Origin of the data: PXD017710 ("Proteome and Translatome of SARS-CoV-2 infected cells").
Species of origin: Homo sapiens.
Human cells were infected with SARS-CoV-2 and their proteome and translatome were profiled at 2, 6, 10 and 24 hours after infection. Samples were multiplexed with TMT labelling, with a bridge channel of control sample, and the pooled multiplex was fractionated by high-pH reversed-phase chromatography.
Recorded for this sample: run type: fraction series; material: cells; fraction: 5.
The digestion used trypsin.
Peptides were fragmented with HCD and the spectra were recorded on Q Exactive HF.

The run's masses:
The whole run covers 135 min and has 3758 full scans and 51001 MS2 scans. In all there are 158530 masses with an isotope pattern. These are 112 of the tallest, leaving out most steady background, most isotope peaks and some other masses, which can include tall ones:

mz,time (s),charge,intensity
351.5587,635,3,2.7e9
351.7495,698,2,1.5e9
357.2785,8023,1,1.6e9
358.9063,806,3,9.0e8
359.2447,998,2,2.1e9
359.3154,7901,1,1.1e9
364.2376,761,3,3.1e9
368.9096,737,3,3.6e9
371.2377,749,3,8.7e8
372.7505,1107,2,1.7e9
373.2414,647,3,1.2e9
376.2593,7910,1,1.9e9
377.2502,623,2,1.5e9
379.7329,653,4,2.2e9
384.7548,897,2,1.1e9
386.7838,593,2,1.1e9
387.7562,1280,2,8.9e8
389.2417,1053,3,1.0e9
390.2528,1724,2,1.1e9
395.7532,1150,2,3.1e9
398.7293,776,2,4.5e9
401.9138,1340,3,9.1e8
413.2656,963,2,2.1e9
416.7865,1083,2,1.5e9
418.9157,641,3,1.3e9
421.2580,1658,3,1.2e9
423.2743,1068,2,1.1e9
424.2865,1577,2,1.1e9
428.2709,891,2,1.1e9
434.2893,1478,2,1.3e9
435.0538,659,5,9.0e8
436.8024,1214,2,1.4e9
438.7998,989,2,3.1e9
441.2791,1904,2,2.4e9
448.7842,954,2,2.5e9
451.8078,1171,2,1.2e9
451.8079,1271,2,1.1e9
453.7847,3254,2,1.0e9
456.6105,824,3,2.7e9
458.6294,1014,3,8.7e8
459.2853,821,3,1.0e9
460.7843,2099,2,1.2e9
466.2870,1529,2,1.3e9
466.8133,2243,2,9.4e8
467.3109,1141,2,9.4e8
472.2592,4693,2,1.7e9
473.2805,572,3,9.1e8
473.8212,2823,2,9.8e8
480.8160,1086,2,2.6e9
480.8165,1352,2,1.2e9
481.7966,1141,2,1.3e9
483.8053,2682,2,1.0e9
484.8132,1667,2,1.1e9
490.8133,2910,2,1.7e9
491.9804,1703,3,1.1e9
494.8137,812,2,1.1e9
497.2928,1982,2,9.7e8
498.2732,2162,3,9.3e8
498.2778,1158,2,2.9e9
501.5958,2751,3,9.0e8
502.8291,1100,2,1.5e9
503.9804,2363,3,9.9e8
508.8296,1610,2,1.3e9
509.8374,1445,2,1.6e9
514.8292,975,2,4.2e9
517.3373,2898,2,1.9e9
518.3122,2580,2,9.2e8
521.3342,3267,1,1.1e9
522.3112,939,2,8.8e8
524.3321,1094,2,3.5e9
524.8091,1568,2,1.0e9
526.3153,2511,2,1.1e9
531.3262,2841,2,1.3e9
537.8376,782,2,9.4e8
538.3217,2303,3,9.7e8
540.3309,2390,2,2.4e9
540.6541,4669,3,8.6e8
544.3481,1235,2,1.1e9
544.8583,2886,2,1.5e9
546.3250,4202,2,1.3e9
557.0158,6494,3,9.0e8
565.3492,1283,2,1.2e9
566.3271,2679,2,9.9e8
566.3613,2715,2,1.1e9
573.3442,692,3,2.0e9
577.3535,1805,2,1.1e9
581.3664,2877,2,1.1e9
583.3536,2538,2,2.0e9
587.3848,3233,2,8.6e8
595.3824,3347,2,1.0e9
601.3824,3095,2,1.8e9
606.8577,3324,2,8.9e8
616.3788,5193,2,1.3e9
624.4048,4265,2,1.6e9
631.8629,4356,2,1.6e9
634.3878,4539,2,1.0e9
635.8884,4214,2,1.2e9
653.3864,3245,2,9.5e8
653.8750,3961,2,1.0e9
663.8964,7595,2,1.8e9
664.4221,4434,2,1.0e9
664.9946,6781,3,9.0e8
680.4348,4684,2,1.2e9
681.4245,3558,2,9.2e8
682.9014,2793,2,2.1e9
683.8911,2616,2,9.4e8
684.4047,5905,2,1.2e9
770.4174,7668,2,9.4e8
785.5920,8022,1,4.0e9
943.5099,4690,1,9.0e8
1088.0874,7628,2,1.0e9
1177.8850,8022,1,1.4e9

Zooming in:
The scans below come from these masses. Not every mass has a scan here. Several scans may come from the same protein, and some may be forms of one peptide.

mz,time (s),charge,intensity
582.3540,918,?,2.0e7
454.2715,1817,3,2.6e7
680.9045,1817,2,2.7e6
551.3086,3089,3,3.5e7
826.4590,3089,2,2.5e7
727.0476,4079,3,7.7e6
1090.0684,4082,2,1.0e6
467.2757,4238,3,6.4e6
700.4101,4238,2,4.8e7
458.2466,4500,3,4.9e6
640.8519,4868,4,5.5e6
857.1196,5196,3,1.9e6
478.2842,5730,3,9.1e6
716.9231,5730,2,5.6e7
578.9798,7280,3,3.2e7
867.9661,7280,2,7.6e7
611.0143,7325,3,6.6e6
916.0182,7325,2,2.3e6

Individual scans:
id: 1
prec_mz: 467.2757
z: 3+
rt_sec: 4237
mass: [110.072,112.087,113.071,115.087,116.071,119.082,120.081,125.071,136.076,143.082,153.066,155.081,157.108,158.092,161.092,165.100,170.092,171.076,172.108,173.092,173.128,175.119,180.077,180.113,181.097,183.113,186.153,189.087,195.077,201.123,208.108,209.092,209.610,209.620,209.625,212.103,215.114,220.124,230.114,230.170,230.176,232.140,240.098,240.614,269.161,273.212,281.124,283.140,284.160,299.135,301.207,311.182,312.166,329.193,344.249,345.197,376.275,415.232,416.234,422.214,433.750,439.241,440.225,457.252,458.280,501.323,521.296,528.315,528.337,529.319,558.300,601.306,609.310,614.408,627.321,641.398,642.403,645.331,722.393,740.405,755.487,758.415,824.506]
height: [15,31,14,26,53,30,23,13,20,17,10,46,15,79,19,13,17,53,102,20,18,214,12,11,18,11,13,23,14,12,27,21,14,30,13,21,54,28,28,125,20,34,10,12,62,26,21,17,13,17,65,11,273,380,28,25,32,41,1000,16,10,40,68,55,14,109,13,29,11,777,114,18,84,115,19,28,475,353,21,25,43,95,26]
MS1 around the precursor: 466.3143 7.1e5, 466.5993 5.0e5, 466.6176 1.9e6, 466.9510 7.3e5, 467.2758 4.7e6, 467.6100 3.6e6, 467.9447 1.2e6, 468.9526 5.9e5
Fragment ions:
| m/z | ion |
|---|---|
| 175.119 | y(1)+ |
| 232.140 | y(2)+ |
| 329.193 | y(3)+ |
| 165.100 | y(3)++ |
| 457.252 | y(4)+ |
| 558.300 | y(5)+ |
| 645.331 | y(6)+ |
| 758.415 | y(7)+ |
| 301.207 | b(1)+ |
| 416.234 | b(2)+ |
| 529.319 | b(3)+ |
| 642.403 | b(4)+ |
| 755.487 | b(5)+ |
| 157.108 | y(1)-H2O+ |
| 158.092 | y(1)-NH3+ |
| 215.114 | y(2)-NH3+ |
| 311.182 | y(3)-H2O+ |
| 312.166 | y(3)-NH3+ |
| 439.241 | y(4)-H2O+ |
| 440.225 | y(4)-NH3+ |
| 627.321 | y(6)-H2O+ |
| 740.405 | y(7)-H2O+ |
| 824.506 | b(6)-H2O+ |
| 273.212 | a(1)+ |
| 501.323 | a(3)+ |
| 614.408 | a(4)+ |
| 155.081 | internal PG |
| 161.092 | internal ST-CO |
| 171.076 | internal ST-H2O |
| 173.128 | internal LS-CO |
| 183.113 | internal LS-H2O |
| 189.087 | internal ST |
| 201.123 | internal LS |
| 212.103 | internal TQ-H2O |
| 230.114 | internal TQ |
| 283.140 | internal QPG |
| 112.087 | imm. R-NH3 |
| 230.170 | tag ion |
Rank 1: (tmt)-ADLLLSTQPGR
Confidence: very high
Could also be: none in contention

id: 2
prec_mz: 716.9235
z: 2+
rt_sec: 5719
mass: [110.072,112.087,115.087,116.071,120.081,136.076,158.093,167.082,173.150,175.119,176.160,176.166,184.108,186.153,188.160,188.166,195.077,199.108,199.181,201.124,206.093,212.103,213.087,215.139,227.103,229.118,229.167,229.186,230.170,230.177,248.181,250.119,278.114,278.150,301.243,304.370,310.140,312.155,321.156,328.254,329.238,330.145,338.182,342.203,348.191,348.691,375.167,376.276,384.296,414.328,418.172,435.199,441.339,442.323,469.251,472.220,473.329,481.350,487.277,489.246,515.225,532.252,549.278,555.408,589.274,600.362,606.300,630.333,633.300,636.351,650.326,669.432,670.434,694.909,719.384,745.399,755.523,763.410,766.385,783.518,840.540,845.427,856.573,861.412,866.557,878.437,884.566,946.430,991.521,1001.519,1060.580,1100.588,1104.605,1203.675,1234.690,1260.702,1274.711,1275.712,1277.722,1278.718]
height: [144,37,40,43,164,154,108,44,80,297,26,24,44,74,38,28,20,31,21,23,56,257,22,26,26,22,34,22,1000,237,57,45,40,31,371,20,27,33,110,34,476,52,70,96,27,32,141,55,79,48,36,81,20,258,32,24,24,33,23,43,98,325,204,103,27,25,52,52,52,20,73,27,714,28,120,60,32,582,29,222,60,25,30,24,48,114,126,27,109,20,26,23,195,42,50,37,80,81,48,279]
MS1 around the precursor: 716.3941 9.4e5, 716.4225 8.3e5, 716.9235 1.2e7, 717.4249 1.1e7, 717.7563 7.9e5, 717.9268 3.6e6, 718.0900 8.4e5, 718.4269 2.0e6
Fragment ions:
| m/z | ion |
|---|---|
| 175.119 | y(1)+ |
| 338.182 | y(2)+ |
| 549.278 | y(4)+ |
| 650.326 | y(5)+ |
| 763.410 | y(6)+ |
| 878.437 | y(7)+ |
| 991.521 | y(8)+ |
| 1104.605 | y(9)+ |
| 329.238 | b(1)+ |
| 442.323 | b(2)+ |
| 555.408 | b(3)+ |
| 670.434 | b(4)+ |
| 783.518 | b(5)+ |
| 884.566 | b(6)+ |
| 158.093 | y(1)-NH3+ |
| 321.156 | y(2)-NH3+ |
| 435.199 | y(3)-NH3+ |
| 532.252 | y(4)-NH3+ |
| 633.300 | y(5)-NH3+ |
| 745.399 | y(6)-H2O+ |
| 861.412 | y(7)-NH3+ |
| 866.557 | b(6)-H2O+ |
| 301.243 | a(1)+ |
| 414.328 | a(2)+ |
| 755.523 | a(5)+ |
| 856.573 | a(6)+ |
| 184.108 | internal PN-CO |
| 199.108 | internal TP |
| 201.124 | internal LD-CO |
| 212.103 | internal PN |
| 215.139 | internal LT |
| 229.118 | internal LD |
| 250.119 | internal NY-CO |
| 278.114 | internal NY |
| 342.203 | internal ILD |
| 375.167 | internal PNY |
| 112.087 | imm. R-NH3 |
| 136.076 | imm. Y |
| 230.170 | tag ion |
Rank 1: (tmt)-VILDLTPNYR
Confidence: very high
Could also be: none in contention

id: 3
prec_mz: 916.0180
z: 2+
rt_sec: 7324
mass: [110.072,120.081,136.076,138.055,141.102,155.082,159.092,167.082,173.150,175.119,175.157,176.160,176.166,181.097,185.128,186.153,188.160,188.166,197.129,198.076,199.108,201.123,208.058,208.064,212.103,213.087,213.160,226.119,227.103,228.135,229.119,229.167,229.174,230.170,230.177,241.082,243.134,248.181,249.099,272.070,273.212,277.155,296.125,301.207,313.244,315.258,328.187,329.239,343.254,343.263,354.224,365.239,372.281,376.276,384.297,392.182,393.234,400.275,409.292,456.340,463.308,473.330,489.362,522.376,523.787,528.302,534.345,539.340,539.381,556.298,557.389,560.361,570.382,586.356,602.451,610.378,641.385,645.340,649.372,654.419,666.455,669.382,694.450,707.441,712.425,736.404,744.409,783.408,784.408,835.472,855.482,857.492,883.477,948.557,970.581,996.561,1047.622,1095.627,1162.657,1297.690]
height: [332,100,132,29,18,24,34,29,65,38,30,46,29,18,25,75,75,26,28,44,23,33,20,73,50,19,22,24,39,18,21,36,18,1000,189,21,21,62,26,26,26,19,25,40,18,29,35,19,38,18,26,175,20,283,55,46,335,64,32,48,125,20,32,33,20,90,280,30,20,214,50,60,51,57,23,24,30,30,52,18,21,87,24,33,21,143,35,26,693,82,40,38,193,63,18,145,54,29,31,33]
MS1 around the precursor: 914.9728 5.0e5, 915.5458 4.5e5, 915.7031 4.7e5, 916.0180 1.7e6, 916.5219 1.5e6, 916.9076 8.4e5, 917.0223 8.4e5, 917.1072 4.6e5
Fragment ions:
| m/z | ion |
|---|---|
| 376.276 | y(1)+ |
| 463.308 | y(2)+ |
| 534.345 | y(3)+ |
| 649.372 | y(4)+ |
| 736.404 | y(5)+ |
| 835.472 | y(6)+ |
| 948.557 | y(7)+ |
| 1047.622 | y(8)+ |
| 1162.657 | y(9)+ |
| 393.234 | b(1)+ |
| 556.298 | b(2)+ |
| 669.382 | b(3)+ |
| 784.408 | b(4)+ |
| 883.477 | b(5)+ |
| 996.561 | b(6)+ |
| 1095.627 | b(7)+ |
| 1297.690 | b(9)+ |
| 365.239 | a(1)+ |
| 528.302 | a(2)+ |
| 641.385 | a(3)+ |
| 855.482 | a(5)+ |
| 201.123 | internal LD-CO |
| 213.160 | internal VL |
| 229.119 | internal LD |
| 277.155 | internal YL |
| 328.187 | internal LDV |
| 392.182 | internal YLD |
| 136.076 | imm. Y |
| 230.170 | tag ion |
Rank 1: (tmt)-YYLDVLVSDASK(tmt)
Confidence: very high
Could also be: none in contention

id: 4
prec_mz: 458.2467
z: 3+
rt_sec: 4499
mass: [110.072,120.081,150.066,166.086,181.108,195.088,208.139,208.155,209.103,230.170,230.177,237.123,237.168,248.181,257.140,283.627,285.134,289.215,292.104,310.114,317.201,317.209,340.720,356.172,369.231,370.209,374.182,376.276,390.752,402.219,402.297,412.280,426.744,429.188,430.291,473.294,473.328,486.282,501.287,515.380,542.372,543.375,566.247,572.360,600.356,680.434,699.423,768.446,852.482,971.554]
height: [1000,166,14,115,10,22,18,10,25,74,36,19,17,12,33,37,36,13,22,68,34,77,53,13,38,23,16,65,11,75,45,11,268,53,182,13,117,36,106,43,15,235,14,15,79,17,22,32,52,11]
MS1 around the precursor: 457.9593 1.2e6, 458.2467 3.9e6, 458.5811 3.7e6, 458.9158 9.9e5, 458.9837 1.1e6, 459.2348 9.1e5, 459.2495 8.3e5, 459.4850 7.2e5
Fragment ions:
| m/z | ion |
|---|---|
| 166.086 | y(1)+ |
| 237.123 | y(2)+ |
| 374.182 | y(3)+ |
| 317.201 | b(1)+ |
| 430.291 | b(2)+ |
| 543.375 | b(3)+ |
| 680.434 | b(4)+ |
| 340.720 | b(4)++ |
| 369.231 | b(5)++ |
| 852.482 | b(6)+ |
| 426.744 | b(6)++ |
| 356.172 | y(3)-H2O+ |
| 412.280 | b(2)-H2O+ |
| 402.297 | a(2)+ |
| 515.380 | a(3)+ |
| 181.108 | internal HA-CO |
| 195.088 | internal HG |
| 209.103 | internal HA |
| 257.140 | internal FH-CO |
| 285.134 | internal FH |
| 310.114 | internal HGD |
| 110.072 | imm. H |
| 120.081 | imm. F |
| 230.170 | tag ion |
Rank 1: (tmt)-SLLHGDFHAF
Confidence: very high
Could also be: none in contention

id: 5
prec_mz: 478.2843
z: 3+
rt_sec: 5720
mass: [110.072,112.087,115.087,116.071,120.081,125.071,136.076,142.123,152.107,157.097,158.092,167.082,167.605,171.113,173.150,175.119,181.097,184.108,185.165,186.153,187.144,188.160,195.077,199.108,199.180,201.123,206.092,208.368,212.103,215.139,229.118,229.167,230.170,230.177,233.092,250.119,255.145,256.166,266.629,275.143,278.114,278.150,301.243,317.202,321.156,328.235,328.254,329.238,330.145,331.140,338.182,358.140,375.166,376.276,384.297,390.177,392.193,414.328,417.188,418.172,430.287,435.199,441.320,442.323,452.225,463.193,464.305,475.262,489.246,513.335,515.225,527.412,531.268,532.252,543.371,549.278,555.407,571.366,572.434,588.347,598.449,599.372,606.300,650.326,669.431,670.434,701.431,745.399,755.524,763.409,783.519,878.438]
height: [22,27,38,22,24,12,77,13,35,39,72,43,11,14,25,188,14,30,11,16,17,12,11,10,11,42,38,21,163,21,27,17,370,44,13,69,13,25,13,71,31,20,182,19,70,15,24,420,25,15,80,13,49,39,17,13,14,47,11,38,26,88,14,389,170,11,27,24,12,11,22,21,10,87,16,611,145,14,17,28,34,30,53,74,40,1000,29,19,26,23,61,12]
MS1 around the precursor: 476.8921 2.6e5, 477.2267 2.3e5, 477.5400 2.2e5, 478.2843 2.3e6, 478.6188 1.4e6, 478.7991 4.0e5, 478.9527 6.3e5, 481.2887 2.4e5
Same neutral mass as scan 2, at another charge and at about the same time. Shared peaks include that scan's b(4)+, b(5)+, y(1)+, y(2)+, y(4)+, y(5)+, y(6)+ and y(7)+.
Fragment ions:
| m/z | ion |
|---|---|
| 175.119 | y(1)+ |
| 338.182 | y(2)+ |
| 452.225 | y(3)+ |
| 549.278 | y(4)+ |
| 275.143 | y(4)++ |
| 650.326 | y(5)+ |
| 763.409 | y(6)+ |
| 878.438 | y(7)+ |
| 329.238 | b(1)+ |
| 442.323 | b(2)+ |
| 555.407 | b(3)+ |
| 670.434 | b(4)+ |
| 783.519 | b(5)+ |
| 158.092 | y(1)-NH3+ |
| 321.156 | y(2)-NH3+ |
| 435.199 | y(3)-NH3+ |
| 531.268 | y(4)-H2O+ |
| 532.252 | y(4)-NH3+ |
| 266.629 | y(4)-NH3++ |
| 745.399 | y(6)-H2O+ |
| 301.243 | a(1)+ |
| 414.328 | a(2)+ |
| 527.412 | a(3)+ |
| 755.524 | a(5)+ |
| 171.113 | internal TP-CO |
| 181.097 | internal TP-H2O |
| 184.108 | internal PN-CO |
| 187.144 | internal LT-CO |
| 199.108 | internal TP |
| 201.123 | internal LD-CO |
| 212.103 | internal PN |
| 215.139 | internal LT |
| 229.118 | internal LD |
| 250.119 | internal NY-CO |
| 278.114 | internal NY |
| 375.166 | internal PNY |
| 112.087 | imm. R-NH3 |
| 136.076 | imm. Y |
| 230.170 | tag ion |
Rank 1: (tmt)-VILDLTPNYR
Confidence: very high
Could also be: none in contention

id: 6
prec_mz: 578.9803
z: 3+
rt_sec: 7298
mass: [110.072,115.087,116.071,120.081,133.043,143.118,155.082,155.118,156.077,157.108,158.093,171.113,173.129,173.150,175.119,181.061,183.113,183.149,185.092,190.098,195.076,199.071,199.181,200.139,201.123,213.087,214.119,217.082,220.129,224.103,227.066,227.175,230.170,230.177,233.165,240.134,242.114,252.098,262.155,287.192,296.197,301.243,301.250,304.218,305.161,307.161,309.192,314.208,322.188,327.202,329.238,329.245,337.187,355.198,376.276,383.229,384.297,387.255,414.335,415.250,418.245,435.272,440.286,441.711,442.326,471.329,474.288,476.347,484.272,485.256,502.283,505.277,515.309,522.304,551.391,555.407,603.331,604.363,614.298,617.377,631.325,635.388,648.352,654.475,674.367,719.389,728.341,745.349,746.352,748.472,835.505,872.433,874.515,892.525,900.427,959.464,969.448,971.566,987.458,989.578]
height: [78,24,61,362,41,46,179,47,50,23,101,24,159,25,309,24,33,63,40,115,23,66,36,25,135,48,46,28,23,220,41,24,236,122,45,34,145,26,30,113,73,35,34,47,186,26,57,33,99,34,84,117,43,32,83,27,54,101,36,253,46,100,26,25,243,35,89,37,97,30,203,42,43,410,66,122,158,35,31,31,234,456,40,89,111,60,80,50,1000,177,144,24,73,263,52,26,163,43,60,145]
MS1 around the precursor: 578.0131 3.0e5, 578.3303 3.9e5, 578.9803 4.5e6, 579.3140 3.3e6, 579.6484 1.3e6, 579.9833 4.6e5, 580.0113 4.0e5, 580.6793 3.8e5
Fragment ions:
| m/z | ion |
|---|---|
| 175.119 | y(1)+ |
| 322.188 | y(2)+ |
| 435.272 | y(3)+ |
| 522.304 | y(4)+ |
| 635.388 | y(5)+ |
| 748.472 | y(6)+ |
| 835.505 | y(7)+ |
| 892.525 | y(8)+ |
| 989.578 | y(9)+ |
| 287.192 | b(1)+ |
| 415.250 | b(2)+ |
| 502.283 | b(3)+ |
| 631.325 | b(4)+ |
| 746.352 | b(5)+ |
| 900.427 | b(7)+ |
| 987.458 | b(8)+ |
| 157.108 | y(1)-H2O+ |
| 158.093 | y(1)-NH3+ |
| 305.161 | y(2)-NH3+ |
| 418.245 | y(3)-NH3+ |
| 505.277 | y(4)-NH3+ |
| 617.377 | y(5)-H2O+ |
| 309.192 | y(5)-H2O++ |
| 874.515 | y(8)-H2O+ |
| 971.566 | y(9)-H2O+ |
| 484.272 | b(3)-H2O+ |
| 485.256 | b(3)-NH3+ |
| 614.298 | b(4)-NH3+ |
| 728.341 | b(5)-H2O+ |
| 969.448 | b(8)-H2O+ |
| 387.255 | a(2)+ |
| 474.288 | a(3)+ |
| 603.331 | a(4)+ |
| 872.433 | a(7)+ |
| 959.464 | a(8)+ |
| 155.082 | internal PG |
| 173.129 | internal SL-CO |
| 183.113 | internal SL-H2O |
| 185.092 | internal DP-CO |
| 199.071 | internal SE-H2O |
| 199.181 | internal LL-CO |
| 201.123 | internal SL |
| 213.087 | internal DP |
| 217.082 | internal SE |
| 224.103 | internal PGS-H2O |
| 227.175 | internal LL |
| 242.114 | internal PGS |
| 296.197 | internal SLL-H2O |
| 314.208 | internal SLL |
| 355.198 | internal PGSL |
| 120.081 | imm. F |
| 230.170 | tag ion |
Rank 1: (tmt)-GQSEDPGSLLSLFR
Confidence: very high
Could also be: none in contention

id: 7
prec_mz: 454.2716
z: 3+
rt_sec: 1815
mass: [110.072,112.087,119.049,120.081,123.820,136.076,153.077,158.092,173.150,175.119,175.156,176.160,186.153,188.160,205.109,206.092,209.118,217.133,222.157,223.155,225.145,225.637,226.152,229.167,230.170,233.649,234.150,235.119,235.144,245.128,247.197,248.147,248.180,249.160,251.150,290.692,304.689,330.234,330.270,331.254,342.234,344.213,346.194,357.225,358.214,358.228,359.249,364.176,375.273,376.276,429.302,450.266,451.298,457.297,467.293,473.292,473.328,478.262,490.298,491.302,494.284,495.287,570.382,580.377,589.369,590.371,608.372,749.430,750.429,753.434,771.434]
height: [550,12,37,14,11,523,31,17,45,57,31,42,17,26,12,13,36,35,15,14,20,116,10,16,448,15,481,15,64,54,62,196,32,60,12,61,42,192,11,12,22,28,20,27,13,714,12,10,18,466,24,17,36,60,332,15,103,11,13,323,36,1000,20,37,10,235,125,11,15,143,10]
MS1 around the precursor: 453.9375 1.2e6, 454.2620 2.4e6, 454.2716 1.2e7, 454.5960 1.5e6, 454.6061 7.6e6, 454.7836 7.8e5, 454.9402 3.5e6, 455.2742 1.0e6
Fragment ions:
| m/z | ion |
|---|---|
| 376.276 | y(1)+ |
| 491.302 | y(2)+ |
| 590.371 | y(3)+ |
| 753.434 | y(4)+ |
| 358.228 | b(1)+ |
| 495.287 | b(2)+ |
| 248.147 | b(2)++ |
| 608.372 | b(3)+ |
| 304.689 | b(3)++ |
| 771.434 | b(4)+ |
| 359.249 | y(1)-NH3+ |
| 473.292 | y(2)-H2O+ |
| 478.262 | b(2)-NH3+ |
| 330.234 | a(1)+ |
| 467.293 | a(2)+ |
| 580.377 | a(3)+ |
| 223.155 | internal HL-CO |
| 251.150 | internal HL |
| 110.072 | imm. H |
| 136.076 | imm. Y |
| 230.170 | tag ion |
Rank 1: (tmt)-QHLYVDK(tmt)
Confidence: very high
Could also be: none in contention

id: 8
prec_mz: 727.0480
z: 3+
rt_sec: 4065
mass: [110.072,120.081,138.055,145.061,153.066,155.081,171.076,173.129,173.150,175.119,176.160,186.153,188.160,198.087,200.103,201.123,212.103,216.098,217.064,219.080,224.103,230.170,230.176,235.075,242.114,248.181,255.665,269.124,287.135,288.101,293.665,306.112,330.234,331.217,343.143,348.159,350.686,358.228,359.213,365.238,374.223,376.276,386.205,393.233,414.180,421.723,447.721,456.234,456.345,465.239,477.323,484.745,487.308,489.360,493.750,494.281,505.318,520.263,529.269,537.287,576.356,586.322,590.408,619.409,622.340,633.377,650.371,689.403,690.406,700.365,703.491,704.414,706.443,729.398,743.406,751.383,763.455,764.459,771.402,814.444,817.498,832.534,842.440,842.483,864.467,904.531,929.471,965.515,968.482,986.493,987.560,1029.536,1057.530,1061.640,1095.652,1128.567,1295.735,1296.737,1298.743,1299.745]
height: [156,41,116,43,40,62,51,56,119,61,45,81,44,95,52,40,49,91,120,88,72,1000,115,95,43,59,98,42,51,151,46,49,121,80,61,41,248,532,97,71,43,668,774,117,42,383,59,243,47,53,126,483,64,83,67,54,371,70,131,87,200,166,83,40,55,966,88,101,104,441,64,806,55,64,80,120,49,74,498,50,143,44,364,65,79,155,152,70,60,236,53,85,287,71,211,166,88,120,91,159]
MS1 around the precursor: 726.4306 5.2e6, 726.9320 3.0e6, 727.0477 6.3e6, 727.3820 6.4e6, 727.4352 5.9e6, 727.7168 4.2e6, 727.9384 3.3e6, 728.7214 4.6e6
Fragment ions:
| m/z | ion |
|---|---|
| 376.276 | y(1)+ |
| 505.318 | y(2)+ |
| 576.356 | y(3)+ |
| 633.377 | y(4)+ |
| 704.414 | y(5)+ |
| 817.498 | y(6)+ |
| 904.531 | y(7)+ |
| 358.228 | b(1)+ |
| 586.322 | b(3)+ |
| 700.365 | b(4)+ |
| 771.402 | b(5)+ |
| 842.440 | b(6)+ |
| 929.471 | b(7)+ |
| 986.493 | b(8)+ |
| 1057.530 | b(9)+ |
| 1128.567 | b(10)+ |
| 487.308 | y(2)-H2O+ |
| 968.482 | b(8)-H2O+ |
| 330.234 | a(1)+ |
| 743.406 | a(5)+ |
| 814.444 | a(6)+ |
| 1029.536 | a(9)+ |
| 145.061 | internal SG |
| 173.129 | internal SL-CO |
| 198.087 | internal ASG-H2O |
| 200.103 | internal GAA |
| 201.123 | internal SL |
| 216.098 | internal ASG |
| 217.064 | internal M(ox)S-H2O |
| 219.080 | internal AM(ox) |
| 235.075 | internal M(ox)S |
| 287.135 | internal AASG |
| 288.101 | internal AM(ox)S-H2O |
| 306.112 | internal AM(ox)S |
| 343.143 | internal PMN |
| 348.159 | internal M(ox)SL |
| 414.180 | internal PMNA |
| 230.170 | tag ion |
Rank 1: (tmt)-QPMNAASGAAM(ox)SLAGAEK(tmt)
Confidence: very high
Could also be: none in contention
Probable second peptide in the scan: (tmt)-SGYLLPDTK(tmt), 2+, precursor 726.43. Ions: b(2)+ 374.223, y(2)+ 477.323, b(3)+ 537.287, b(4)+ 650.371, y(4)+ 689.403, b(5)+ 763.455

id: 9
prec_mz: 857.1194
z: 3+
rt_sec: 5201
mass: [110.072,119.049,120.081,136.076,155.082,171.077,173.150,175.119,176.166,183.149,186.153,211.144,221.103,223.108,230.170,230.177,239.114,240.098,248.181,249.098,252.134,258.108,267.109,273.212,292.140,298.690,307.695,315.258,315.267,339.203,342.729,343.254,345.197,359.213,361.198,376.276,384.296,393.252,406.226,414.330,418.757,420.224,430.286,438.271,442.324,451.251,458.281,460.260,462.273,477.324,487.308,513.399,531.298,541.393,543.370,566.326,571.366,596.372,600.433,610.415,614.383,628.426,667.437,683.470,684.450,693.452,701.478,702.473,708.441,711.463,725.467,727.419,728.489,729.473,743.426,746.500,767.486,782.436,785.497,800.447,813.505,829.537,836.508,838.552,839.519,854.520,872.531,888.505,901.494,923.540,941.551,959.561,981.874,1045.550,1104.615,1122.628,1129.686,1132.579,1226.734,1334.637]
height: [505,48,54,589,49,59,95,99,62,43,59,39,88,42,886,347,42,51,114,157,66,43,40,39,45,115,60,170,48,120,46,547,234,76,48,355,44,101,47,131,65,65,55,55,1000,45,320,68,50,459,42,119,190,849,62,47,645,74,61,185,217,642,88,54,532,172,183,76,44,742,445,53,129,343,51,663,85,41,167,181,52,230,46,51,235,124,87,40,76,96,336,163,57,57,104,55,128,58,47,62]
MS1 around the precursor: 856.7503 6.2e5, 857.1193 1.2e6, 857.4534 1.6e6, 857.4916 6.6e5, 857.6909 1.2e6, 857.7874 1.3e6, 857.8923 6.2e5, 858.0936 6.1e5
Fragment ions:
| m/z | ion |
|---|---|
| 376.276 | y(1)+ |
| 477.324 | y(2)+ |
| 614.383 | y(3)+ |
| 307.695 | y(3)++ |
| 743.426 | y(4)+ |
| 800.447 | y(5)+ |
| 901.494 | y(6)+ |
| 451.251 | y(6)++ |
| 1045.550 | y(8)+ |
| 1132.579 | y(9)+ |
| 1334.637 | y(11)+ |
| 345.197 | b(1)+ |
| 458.281 | b(2)+ |
| 571.366 | b(3)+ |
| 684.450 | b(4)+ |
| 785.497 | b(5)+ |
| 872.531 | b(6)+ |
| 959.561 | b(7)+ |
| 1122.628 | b(8)+ |
| 596.372 | y(3)-H2O+ |
| 298.690 | y(3)-H2O++ |
| 782.436 | y(5)-H2O+ |
| 767.486 | b(5)-H2O+ |
| 854.520 | b(6)-H2O+ |
| 941.551 | b(7)-H2O+ |
| 1104.615 | b(8)-H2O+ |
| 430.286 | a(2)+ |
| 543.370 | a(3)+ |
| 110.072 | imm. H |
| 136.076 | imm. Y |
| 230.170 | tag ion |
Rank 1: (tmt)-DLLLTSSYLSDSGSTGEHTK(tmt)
Confidence: very high
Could also be: none in contention

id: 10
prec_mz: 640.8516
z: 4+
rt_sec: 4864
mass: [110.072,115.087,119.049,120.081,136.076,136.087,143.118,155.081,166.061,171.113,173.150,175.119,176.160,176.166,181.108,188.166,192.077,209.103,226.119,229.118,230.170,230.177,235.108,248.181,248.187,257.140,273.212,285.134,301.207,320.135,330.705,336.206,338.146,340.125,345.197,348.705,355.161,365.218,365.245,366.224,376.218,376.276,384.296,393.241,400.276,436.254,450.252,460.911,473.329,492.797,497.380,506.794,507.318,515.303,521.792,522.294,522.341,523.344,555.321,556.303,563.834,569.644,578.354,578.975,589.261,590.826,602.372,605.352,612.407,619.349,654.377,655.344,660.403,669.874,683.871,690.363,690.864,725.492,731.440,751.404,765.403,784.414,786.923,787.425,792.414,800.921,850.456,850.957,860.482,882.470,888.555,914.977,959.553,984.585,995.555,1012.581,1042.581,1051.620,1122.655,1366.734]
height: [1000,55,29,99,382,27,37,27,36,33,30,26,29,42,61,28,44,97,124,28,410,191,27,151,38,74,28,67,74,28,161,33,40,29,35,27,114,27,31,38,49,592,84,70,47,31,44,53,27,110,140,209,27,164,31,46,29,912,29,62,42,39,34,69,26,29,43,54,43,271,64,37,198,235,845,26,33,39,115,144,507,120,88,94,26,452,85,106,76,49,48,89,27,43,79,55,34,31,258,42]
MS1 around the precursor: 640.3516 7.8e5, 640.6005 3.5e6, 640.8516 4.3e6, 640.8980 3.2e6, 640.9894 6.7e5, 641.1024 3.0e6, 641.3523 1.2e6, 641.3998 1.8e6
Fragment ions:
| m/z | ion |
|---|---|
| 376.276 | y(1)+ |
| 523.344 | y(2)+ |
| 660.403 | y(3)+ |
| 330.705 | y(3)++ |
| 731.440 | y(4)+ |
| 366.224 | y(4)++ |
| 860.482 | y(5)+ |
| 959.553 | y(6)+ |
| 301.207 | b(1)+ |
| 400.276 | b(2)+ |
| 515.303 | b(3)+ |
| 336.206 | b(4)++ |
| 450.252 | b(6)++ |
| 1012.581 | b(7)+ |
| 506.794 | b(7)++ |
| 555.321 | b(8)++ |
| 619.349 | b(9)++ |
| 1366.734 | b(10)+ |
| 683.871 | b(10)++ |
| 765.403 | b(11)++ |
| 800.921 | b(12)++ |
| 850.456 | b(13)++ |
| 914.977 | b(14)++ |
| 654.377 | b(4)-NH3+ |
| 376.218 | b(5)-NH3++ |
| 882.470 | b(6)-NH3+ |
| 995.555 | b(7)-NH3+ |
| 792.414 | b(12)-NH3++ |
| 273.212 | a(1)+ |
| 984.585 | a(7)+ |
| 143.118 | internal AV-CO |
| 171.113 | internal AV |
| 181.108 | internal AH-CO |
| 209.103 | internal AH |
| 226.119 | internal PQ |
| 229.118 | internal VE |
| 235.108 | internal YA |
| 257.140 | internal HF-CO |
| 285.134 | internal HF |
| 320.135 | internal EAH-H2O |
| 338.146 | internal EAH |
| 355.161 | internal PQE |
| 589.261 | internal PQEYA |
| 110.072 | imm. H |
| 120.081 | imm. F |
| 136.076 | imm. Y |
| 230.170 | tag ion |
| 850.957 | b(13)++ M+1 |
Rank 1: (tmt)-AVDRPMLPQEYAVEAHFK(tmt) isolated at M+1
Confidence: very high
Could also be: none in contention

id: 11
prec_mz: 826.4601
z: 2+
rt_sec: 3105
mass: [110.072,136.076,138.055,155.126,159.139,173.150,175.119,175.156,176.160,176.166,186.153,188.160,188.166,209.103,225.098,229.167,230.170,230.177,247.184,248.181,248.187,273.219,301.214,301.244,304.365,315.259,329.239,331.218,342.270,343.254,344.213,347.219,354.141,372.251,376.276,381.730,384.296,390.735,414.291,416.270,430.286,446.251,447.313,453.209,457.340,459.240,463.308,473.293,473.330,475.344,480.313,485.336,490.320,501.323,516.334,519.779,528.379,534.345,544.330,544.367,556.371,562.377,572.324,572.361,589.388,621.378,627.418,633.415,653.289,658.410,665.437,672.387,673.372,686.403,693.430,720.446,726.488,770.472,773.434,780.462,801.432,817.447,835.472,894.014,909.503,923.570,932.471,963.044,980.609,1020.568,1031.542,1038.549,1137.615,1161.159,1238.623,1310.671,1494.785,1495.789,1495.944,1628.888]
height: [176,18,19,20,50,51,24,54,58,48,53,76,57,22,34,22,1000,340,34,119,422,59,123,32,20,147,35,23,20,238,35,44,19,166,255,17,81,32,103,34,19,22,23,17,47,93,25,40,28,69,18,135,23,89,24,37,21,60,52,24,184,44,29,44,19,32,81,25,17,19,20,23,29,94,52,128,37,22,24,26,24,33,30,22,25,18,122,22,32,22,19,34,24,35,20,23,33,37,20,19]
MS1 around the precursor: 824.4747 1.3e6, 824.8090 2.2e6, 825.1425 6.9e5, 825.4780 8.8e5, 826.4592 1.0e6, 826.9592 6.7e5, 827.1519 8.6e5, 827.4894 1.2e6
Fragment ions:
| m/z | ion |
|---|---|
| 376.276 | y(1)+ |
| 475.344 | y(2)+ |
| 562.377 | y(3)+ |
| 720.446 | y(5)+ |
| 835.472 | y(6)+ |
| 1238.623 | y(10)+ |
| 343.254 | b(1)+ |
| 414.291 | b(2)+ |
| 501.323 | b(3)+ |
| 572.361 | b(4)+ |
| 686.403 | b(5)+ |
| 817.447 | b(6)+ |
| 932.471 | b(7)+ |
| 544.367 | y(3)-H2O+ |
| 315.259 | a(1)+ |
| 473.330 | a(3)+ |
| 658.410 | a(5)+ |
| 230.170 | tag ion |
Rank 1: (tmt)-IASANMDGTSVK(tmt)
Confidence: very high
Could also be: none in contention

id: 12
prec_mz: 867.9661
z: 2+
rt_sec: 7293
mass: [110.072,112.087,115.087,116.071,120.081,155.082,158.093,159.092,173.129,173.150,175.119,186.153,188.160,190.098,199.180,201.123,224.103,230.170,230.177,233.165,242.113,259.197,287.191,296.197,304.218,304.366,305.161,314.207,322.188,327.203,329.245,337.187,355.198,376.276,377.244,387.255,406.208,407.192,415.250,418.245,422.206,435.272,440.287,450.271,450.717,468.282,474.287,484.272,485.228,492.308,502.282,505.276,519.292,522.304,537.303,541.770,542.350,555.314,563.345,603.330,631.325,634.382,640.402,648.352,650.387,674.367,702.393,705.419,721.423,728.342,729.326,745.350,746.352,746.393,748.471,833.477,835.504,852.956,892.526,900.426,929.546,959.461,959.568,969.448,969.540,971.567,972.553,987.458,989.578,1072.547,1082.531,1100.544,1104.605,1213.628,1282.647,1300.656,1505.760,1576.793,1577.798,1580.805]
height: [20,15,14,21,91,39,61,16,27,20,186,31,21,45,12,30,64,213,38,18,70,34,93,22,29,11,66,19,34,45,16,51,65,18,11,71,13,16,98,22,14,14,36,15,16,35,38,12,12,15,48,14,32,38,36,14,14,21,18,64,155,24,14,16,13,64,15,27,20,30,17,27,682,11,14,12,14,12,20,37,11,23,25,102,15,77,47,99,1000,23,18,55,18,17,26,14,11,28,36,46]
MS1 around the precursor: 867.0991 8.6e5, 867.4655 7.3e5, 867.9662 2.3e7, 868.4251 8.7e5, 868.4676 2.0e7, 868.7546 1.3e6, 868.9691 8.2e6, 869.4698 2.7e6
Same neutral mass as scan 6, in a different charge state and at about the same time. Recurring here: that scan's y(1)+, y(2)+, y(3)+, y(4)+, y(6)+, y(7)+, y(8)+ and y(9)+.
Fragment ions:
| m/z | ion |
|---|---|
| 175.119 | y(1)+ |
| 322.188 | y(2)+ |
| 435.272 | y(3)+ |
| 522.304 | y(4)+ |
| 748.471 | y(6)+ |
| 835.504 | y(7)+ |
| 892.526 | y(8)+ |
| 989.578 | y(9)+ |
| 1104.605 | y(10)+ |
| 287.191 | b(1)+ |
| 415.250 | b(2)+ |
| 502.282 | b(3)+ |
| 631.325 | b(4)+ |
| 746.352 | b(5)+ |
| 900.426 | b(7)+ |
| 987.458 | b(8)+ |
| 1100.544 | b(9)+ |
| 1213.628 | b(10)+ |
| 1300.656 | b(11)+ |
| 158.093 | y(1)-NH3+ |
| 305.161 | y(2)-NH3+ |
| 418.245 | y(3)-NH3+ |
| 505.276 | y(4)-NH3+ |
| 971.567 | y(9)-H2O+ |
| 972.553 | y(9)-NH3+ |
| 484.272 | b(3)-H2O+ |
| 728.342 | b(5)-H2O+ |
| 729.326 | b(5)-NH3+ |
| 969.448 | b(8)-H2O+ |
| 1082.531 | b(9)-H2O+ |
| 1282.647 | b(11)-H2O+ |
| 259.197 | a(1)+ |
| 387.255 | a(2)+ |
| 474.287 | a(3)+ |
| 603.330 | a(4)+ |
| 959.461 | a(8)+ |
| 1072.547 | a(9)+ |
| 155.082 | internal PG |
| 173.129 | internal SL-CO |
| 201.123 | internal SL |
| 224.103 | internal PGS-H2O |
| 242.113 | internal PGS |
| 296.197 | internal SLL-H2O |
| 314.207 | internal SLL |
| 355.198 | internal PGSL |
| 468.282 | internal PGSLL |
| 555.314 | internal PGSLLS |
| 112.087 | imm. R-NH3 |
| 120.081 | imm. F |
| 230.170 | tag ion |
Rank 1: (tmt)-GQSEDPGSLLSLFR
Confidence: very high
Could also be: none in contention

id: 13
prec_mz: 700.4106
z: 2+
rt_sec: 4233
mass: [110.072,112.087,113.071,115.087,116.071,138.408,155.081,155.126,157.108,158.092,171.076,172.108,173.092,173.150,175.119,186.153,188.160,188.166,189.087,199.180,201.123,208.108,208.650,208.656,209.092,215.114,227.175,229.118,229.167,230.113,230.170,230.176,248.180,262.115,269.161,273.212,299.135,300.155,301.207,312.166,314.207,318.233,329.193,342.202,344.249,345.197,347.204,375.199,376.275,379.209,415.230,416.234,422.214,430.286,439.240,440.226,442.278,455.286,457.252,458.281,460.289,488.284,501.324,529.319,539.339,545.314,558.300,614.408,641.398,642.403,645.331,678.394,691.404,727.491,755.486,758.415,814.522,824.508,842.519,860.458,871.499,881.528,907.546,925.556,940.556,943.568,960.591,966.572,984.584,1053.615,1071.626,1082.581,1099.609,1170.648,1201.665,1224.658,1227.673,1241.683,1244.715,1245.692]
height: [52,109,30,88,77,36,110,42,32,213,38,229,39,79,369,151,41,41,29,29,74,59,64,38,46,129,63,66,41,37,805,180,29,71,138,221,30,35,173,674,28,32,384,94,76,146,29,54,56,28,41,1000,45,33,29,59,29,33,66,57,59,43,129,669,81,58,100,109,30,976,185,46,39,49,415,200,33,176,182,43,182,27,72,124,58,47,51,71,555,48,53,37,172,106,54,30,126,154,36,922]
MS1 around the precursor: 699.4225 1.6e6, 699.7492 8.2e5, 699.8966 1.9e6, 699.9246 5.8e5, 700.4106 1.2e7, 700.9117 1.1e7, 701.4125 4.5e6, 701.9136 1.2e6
The same neutral mass as scan 1, at another charge and at about the same time. Recurring here: that scan's b(4)+, b(5)+, y(1)+, y(3)+, y(4)+, y(5)+, y(6)+ and y(7)+.
Fragment ions:
| m/z | ion |
|---|---|
| 175.119 | y(1)+ |
| 329.193 | y(3)+ |
| 457.252 | y(4)+ |
| 558.300 | y(5)+ |
| 645.331 | y(6)+ |
| 758.415 | y(7)+ |
| 871.499 | y(8)+ |
| 984.584 | y(9)+ |
| 1099.609 | y(10)+ |
| 301.207 | b(1)+ |
| 416.234 | b(2)+ |
| 529.319 | b(3)+ |
| 642.403 | b(4)+ |
| 755.486 | b(5)+ |
| 842.519 | b(6)+ |
| 943.568 | b(7)+ |
| 1071.626 | b(8)+ |
| 157.108 | y(1)-H2O+ |
| 158.092 | y(1)-NH3+ |
| 215.114 | y(2)-NH3+ |
| 312.166 | y(3)-NH3+ |
| 439.240 | y(4)-H2O+ |
| 440.226 | y(4)-NH3+ |
| 966.572 | y(9)-H2O+ |
| 1082.581 | y(10)-NH3+ |
| 824.508 | b(6)-H2O+ |
| 925.556 | b(7)-H2O+ |
| 1053.615 | b(8)-H2O+ |
| 273.212 | a(1)+ |
| 501.324 | a(3)+ |
| 614.408 | a(4)+ |
| 727.491 | a(5)+ |
| 814.522 | a(6)+ |
| 691.404 | p-H2O++ |
| 155.081 | internal PG |
| 171.076 | internal ST-H2O |
| 189.087 | internal ST |
| 199.180 | internal LL-CO |
| 201.123 | internal LS |
| 227.175 | internal LL |
| 229.118 | internal DL |
| 230.113 | internal TQ |
| 314.207 | internal LLS |
| 342.202 | internal DLL |
| 455.286 | internal DLLL |
| 112.087 | imm. R-NH3 |
| 230.170 | tag ion |
Rank 1: (tmt)-ADLLLSTQPGR
Confidence: very high
Could also be: none in contention

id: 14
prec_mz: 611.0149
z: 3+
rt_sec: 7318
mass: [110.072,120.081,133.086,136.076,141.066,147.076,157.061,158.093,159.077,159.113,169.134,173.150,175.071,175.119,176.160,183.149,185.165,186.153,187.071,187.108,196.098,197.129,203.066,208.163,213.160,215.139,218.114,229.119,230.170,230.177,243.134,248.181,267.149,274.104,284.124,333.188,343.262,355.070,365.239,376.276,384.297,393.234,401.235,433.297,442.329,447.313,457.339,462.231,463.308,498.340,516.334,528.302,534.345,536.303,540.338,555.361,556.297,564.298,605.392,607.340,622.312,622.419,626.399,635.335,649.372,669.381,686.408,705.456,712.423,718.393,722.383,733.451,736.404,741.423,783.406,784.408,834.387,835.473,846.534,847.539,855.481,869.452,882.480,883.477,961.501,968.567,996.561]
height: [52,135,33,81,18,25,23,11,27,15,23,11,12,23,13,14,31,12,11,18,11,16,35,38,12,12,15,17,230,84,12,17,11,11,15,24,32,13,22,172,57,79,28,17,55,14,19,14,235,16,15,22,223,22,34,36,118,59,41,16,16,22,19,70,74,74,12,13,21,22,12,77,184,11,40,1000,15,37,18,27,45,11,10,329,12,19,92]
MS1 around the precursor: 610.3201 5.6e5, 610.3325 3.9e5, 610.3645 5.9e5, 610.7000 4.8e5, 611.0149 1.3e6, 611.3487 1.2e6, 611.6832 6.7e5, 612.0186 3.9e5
The same neutral mass as scan 3, in a different charge state and at about the same time. Shared peaks include that scan's b(5)+, b(6)+, y(1)+, y(2)+, y(3)+, y(4)+, y(5)+ and y(6)+.
Fragment ions:
| m/z | ion |
|---|---|
| 376.276 | y(1)+ |
| 463.308 | y(2)+ |
| 534.345 | y(3)+ |
| 649.372 | y(4)+ |
| 736.404 | y(5)+ |
| 835.473 | y(6)+ |
| 393.234 | b(1)+ |
| 556.297 | b(2)+ |
| 669.381 | b(3)+ |
| 784.408 | b(4)+ |
| 883.477 | b(5)+ |
| 996.561 | b(6)+ |
| 516.334 | y(3)-H2O+ |
| 718.393 | y(5)-H2O+ |
| 365.239 | a(1)+ |
| 528.302 | a(2)+ |
| 855.481 | a(5)+ |
| 968.567 | a(6)+ |
| 141.066 | internal AS-H2O |
| 159.077 | internal AS |
| 159.113 | internal VS-CO |
| 175.071 | internal SD-CO |
| 185.165 | internal VL-CO |
| 187.071 | internal DA |
| 187.108 | internal VS |
| 203.066 | internal SD |
| 213.160 | internal VL |
| 229.119 | internal LD |
| 274.104 | internal SDA |
| 136.076 | imm. Y |
| 230.170 | tag ion |
Rank 1: (tmt)-YYLDVLVSDASK(tmt)
Confidence: very high
Could also be: none in contention

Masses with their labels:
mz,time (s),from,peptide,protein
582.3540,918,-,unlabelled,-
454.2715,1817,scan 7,(tmt)-QHLYVDK(tmt),SUCLG1
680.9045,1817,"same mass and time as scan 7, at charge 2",(tmt)-QHLYVDK(tmt),SUCLG1
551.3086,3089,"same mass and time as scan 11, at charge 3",(tmt)-IASANMDGTSVK(tmt),LRP2
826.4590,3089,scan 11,(tmt)-IASANMDGTSVK(tmt),LRP2
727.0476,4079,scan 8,(tmt)-QPMNAASGAAM(ox)SLAGAEK(tmt),SLC3A2
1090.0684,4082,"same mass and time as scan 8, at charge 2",(tmt)-QPMNAASGAAM(ox)SLAGAEK(tmt),SLC3A2
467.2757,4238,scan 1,(tmt)-ADLLLSTQPGR,SLC3A2
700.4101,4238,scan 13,(tmt)-ADLLLSTQPGR,SLC3A2
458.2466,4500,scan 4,(tmt)-SLLHGDFHAF,SLC3A2
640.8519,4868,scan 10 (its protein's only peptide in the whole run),(tmt)-AVDRPMLPQEYAVEAHFK(tmt) isolated at M+1,ADAP1 (rests on one peptide)
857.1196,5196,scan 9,(tmt)-DLLLTSSYLSDSGSTGEHTK(tmt),SLC3A2
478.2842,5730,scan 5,(tmt)-VILDLTPNYR,SLC3A2
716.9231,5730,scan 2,(tmt)-VILDLTPNYR,SLC3A2
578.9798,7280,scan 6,(tmt)-GQSEDPGSLLSLFR,SLC3A2
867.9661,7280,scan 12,(tmt)-GQSEDPGSLLSLFR,SLC3A2
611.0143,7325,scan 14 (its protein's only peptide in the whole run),(tmt)-YYLDVLVSDASK(tmt),TRMT11 (rests on one peptide)
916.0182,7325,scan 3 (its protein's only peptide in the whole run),(tmt)-YYLDVLVSDASK(tmt),TRMT11 (rests on one peptide)

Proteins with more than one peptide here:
- Scans 1, 2, 4, 5, 6, 8, 9, 12 and 13: 6 peptides of Amino acid transporter heavy chain SLC3A2 (SLC3A2, P08195). These scans cover residues 123-140, 304-313, 397-416, 511-524, 535-544 and 593-603 of its 630 residues.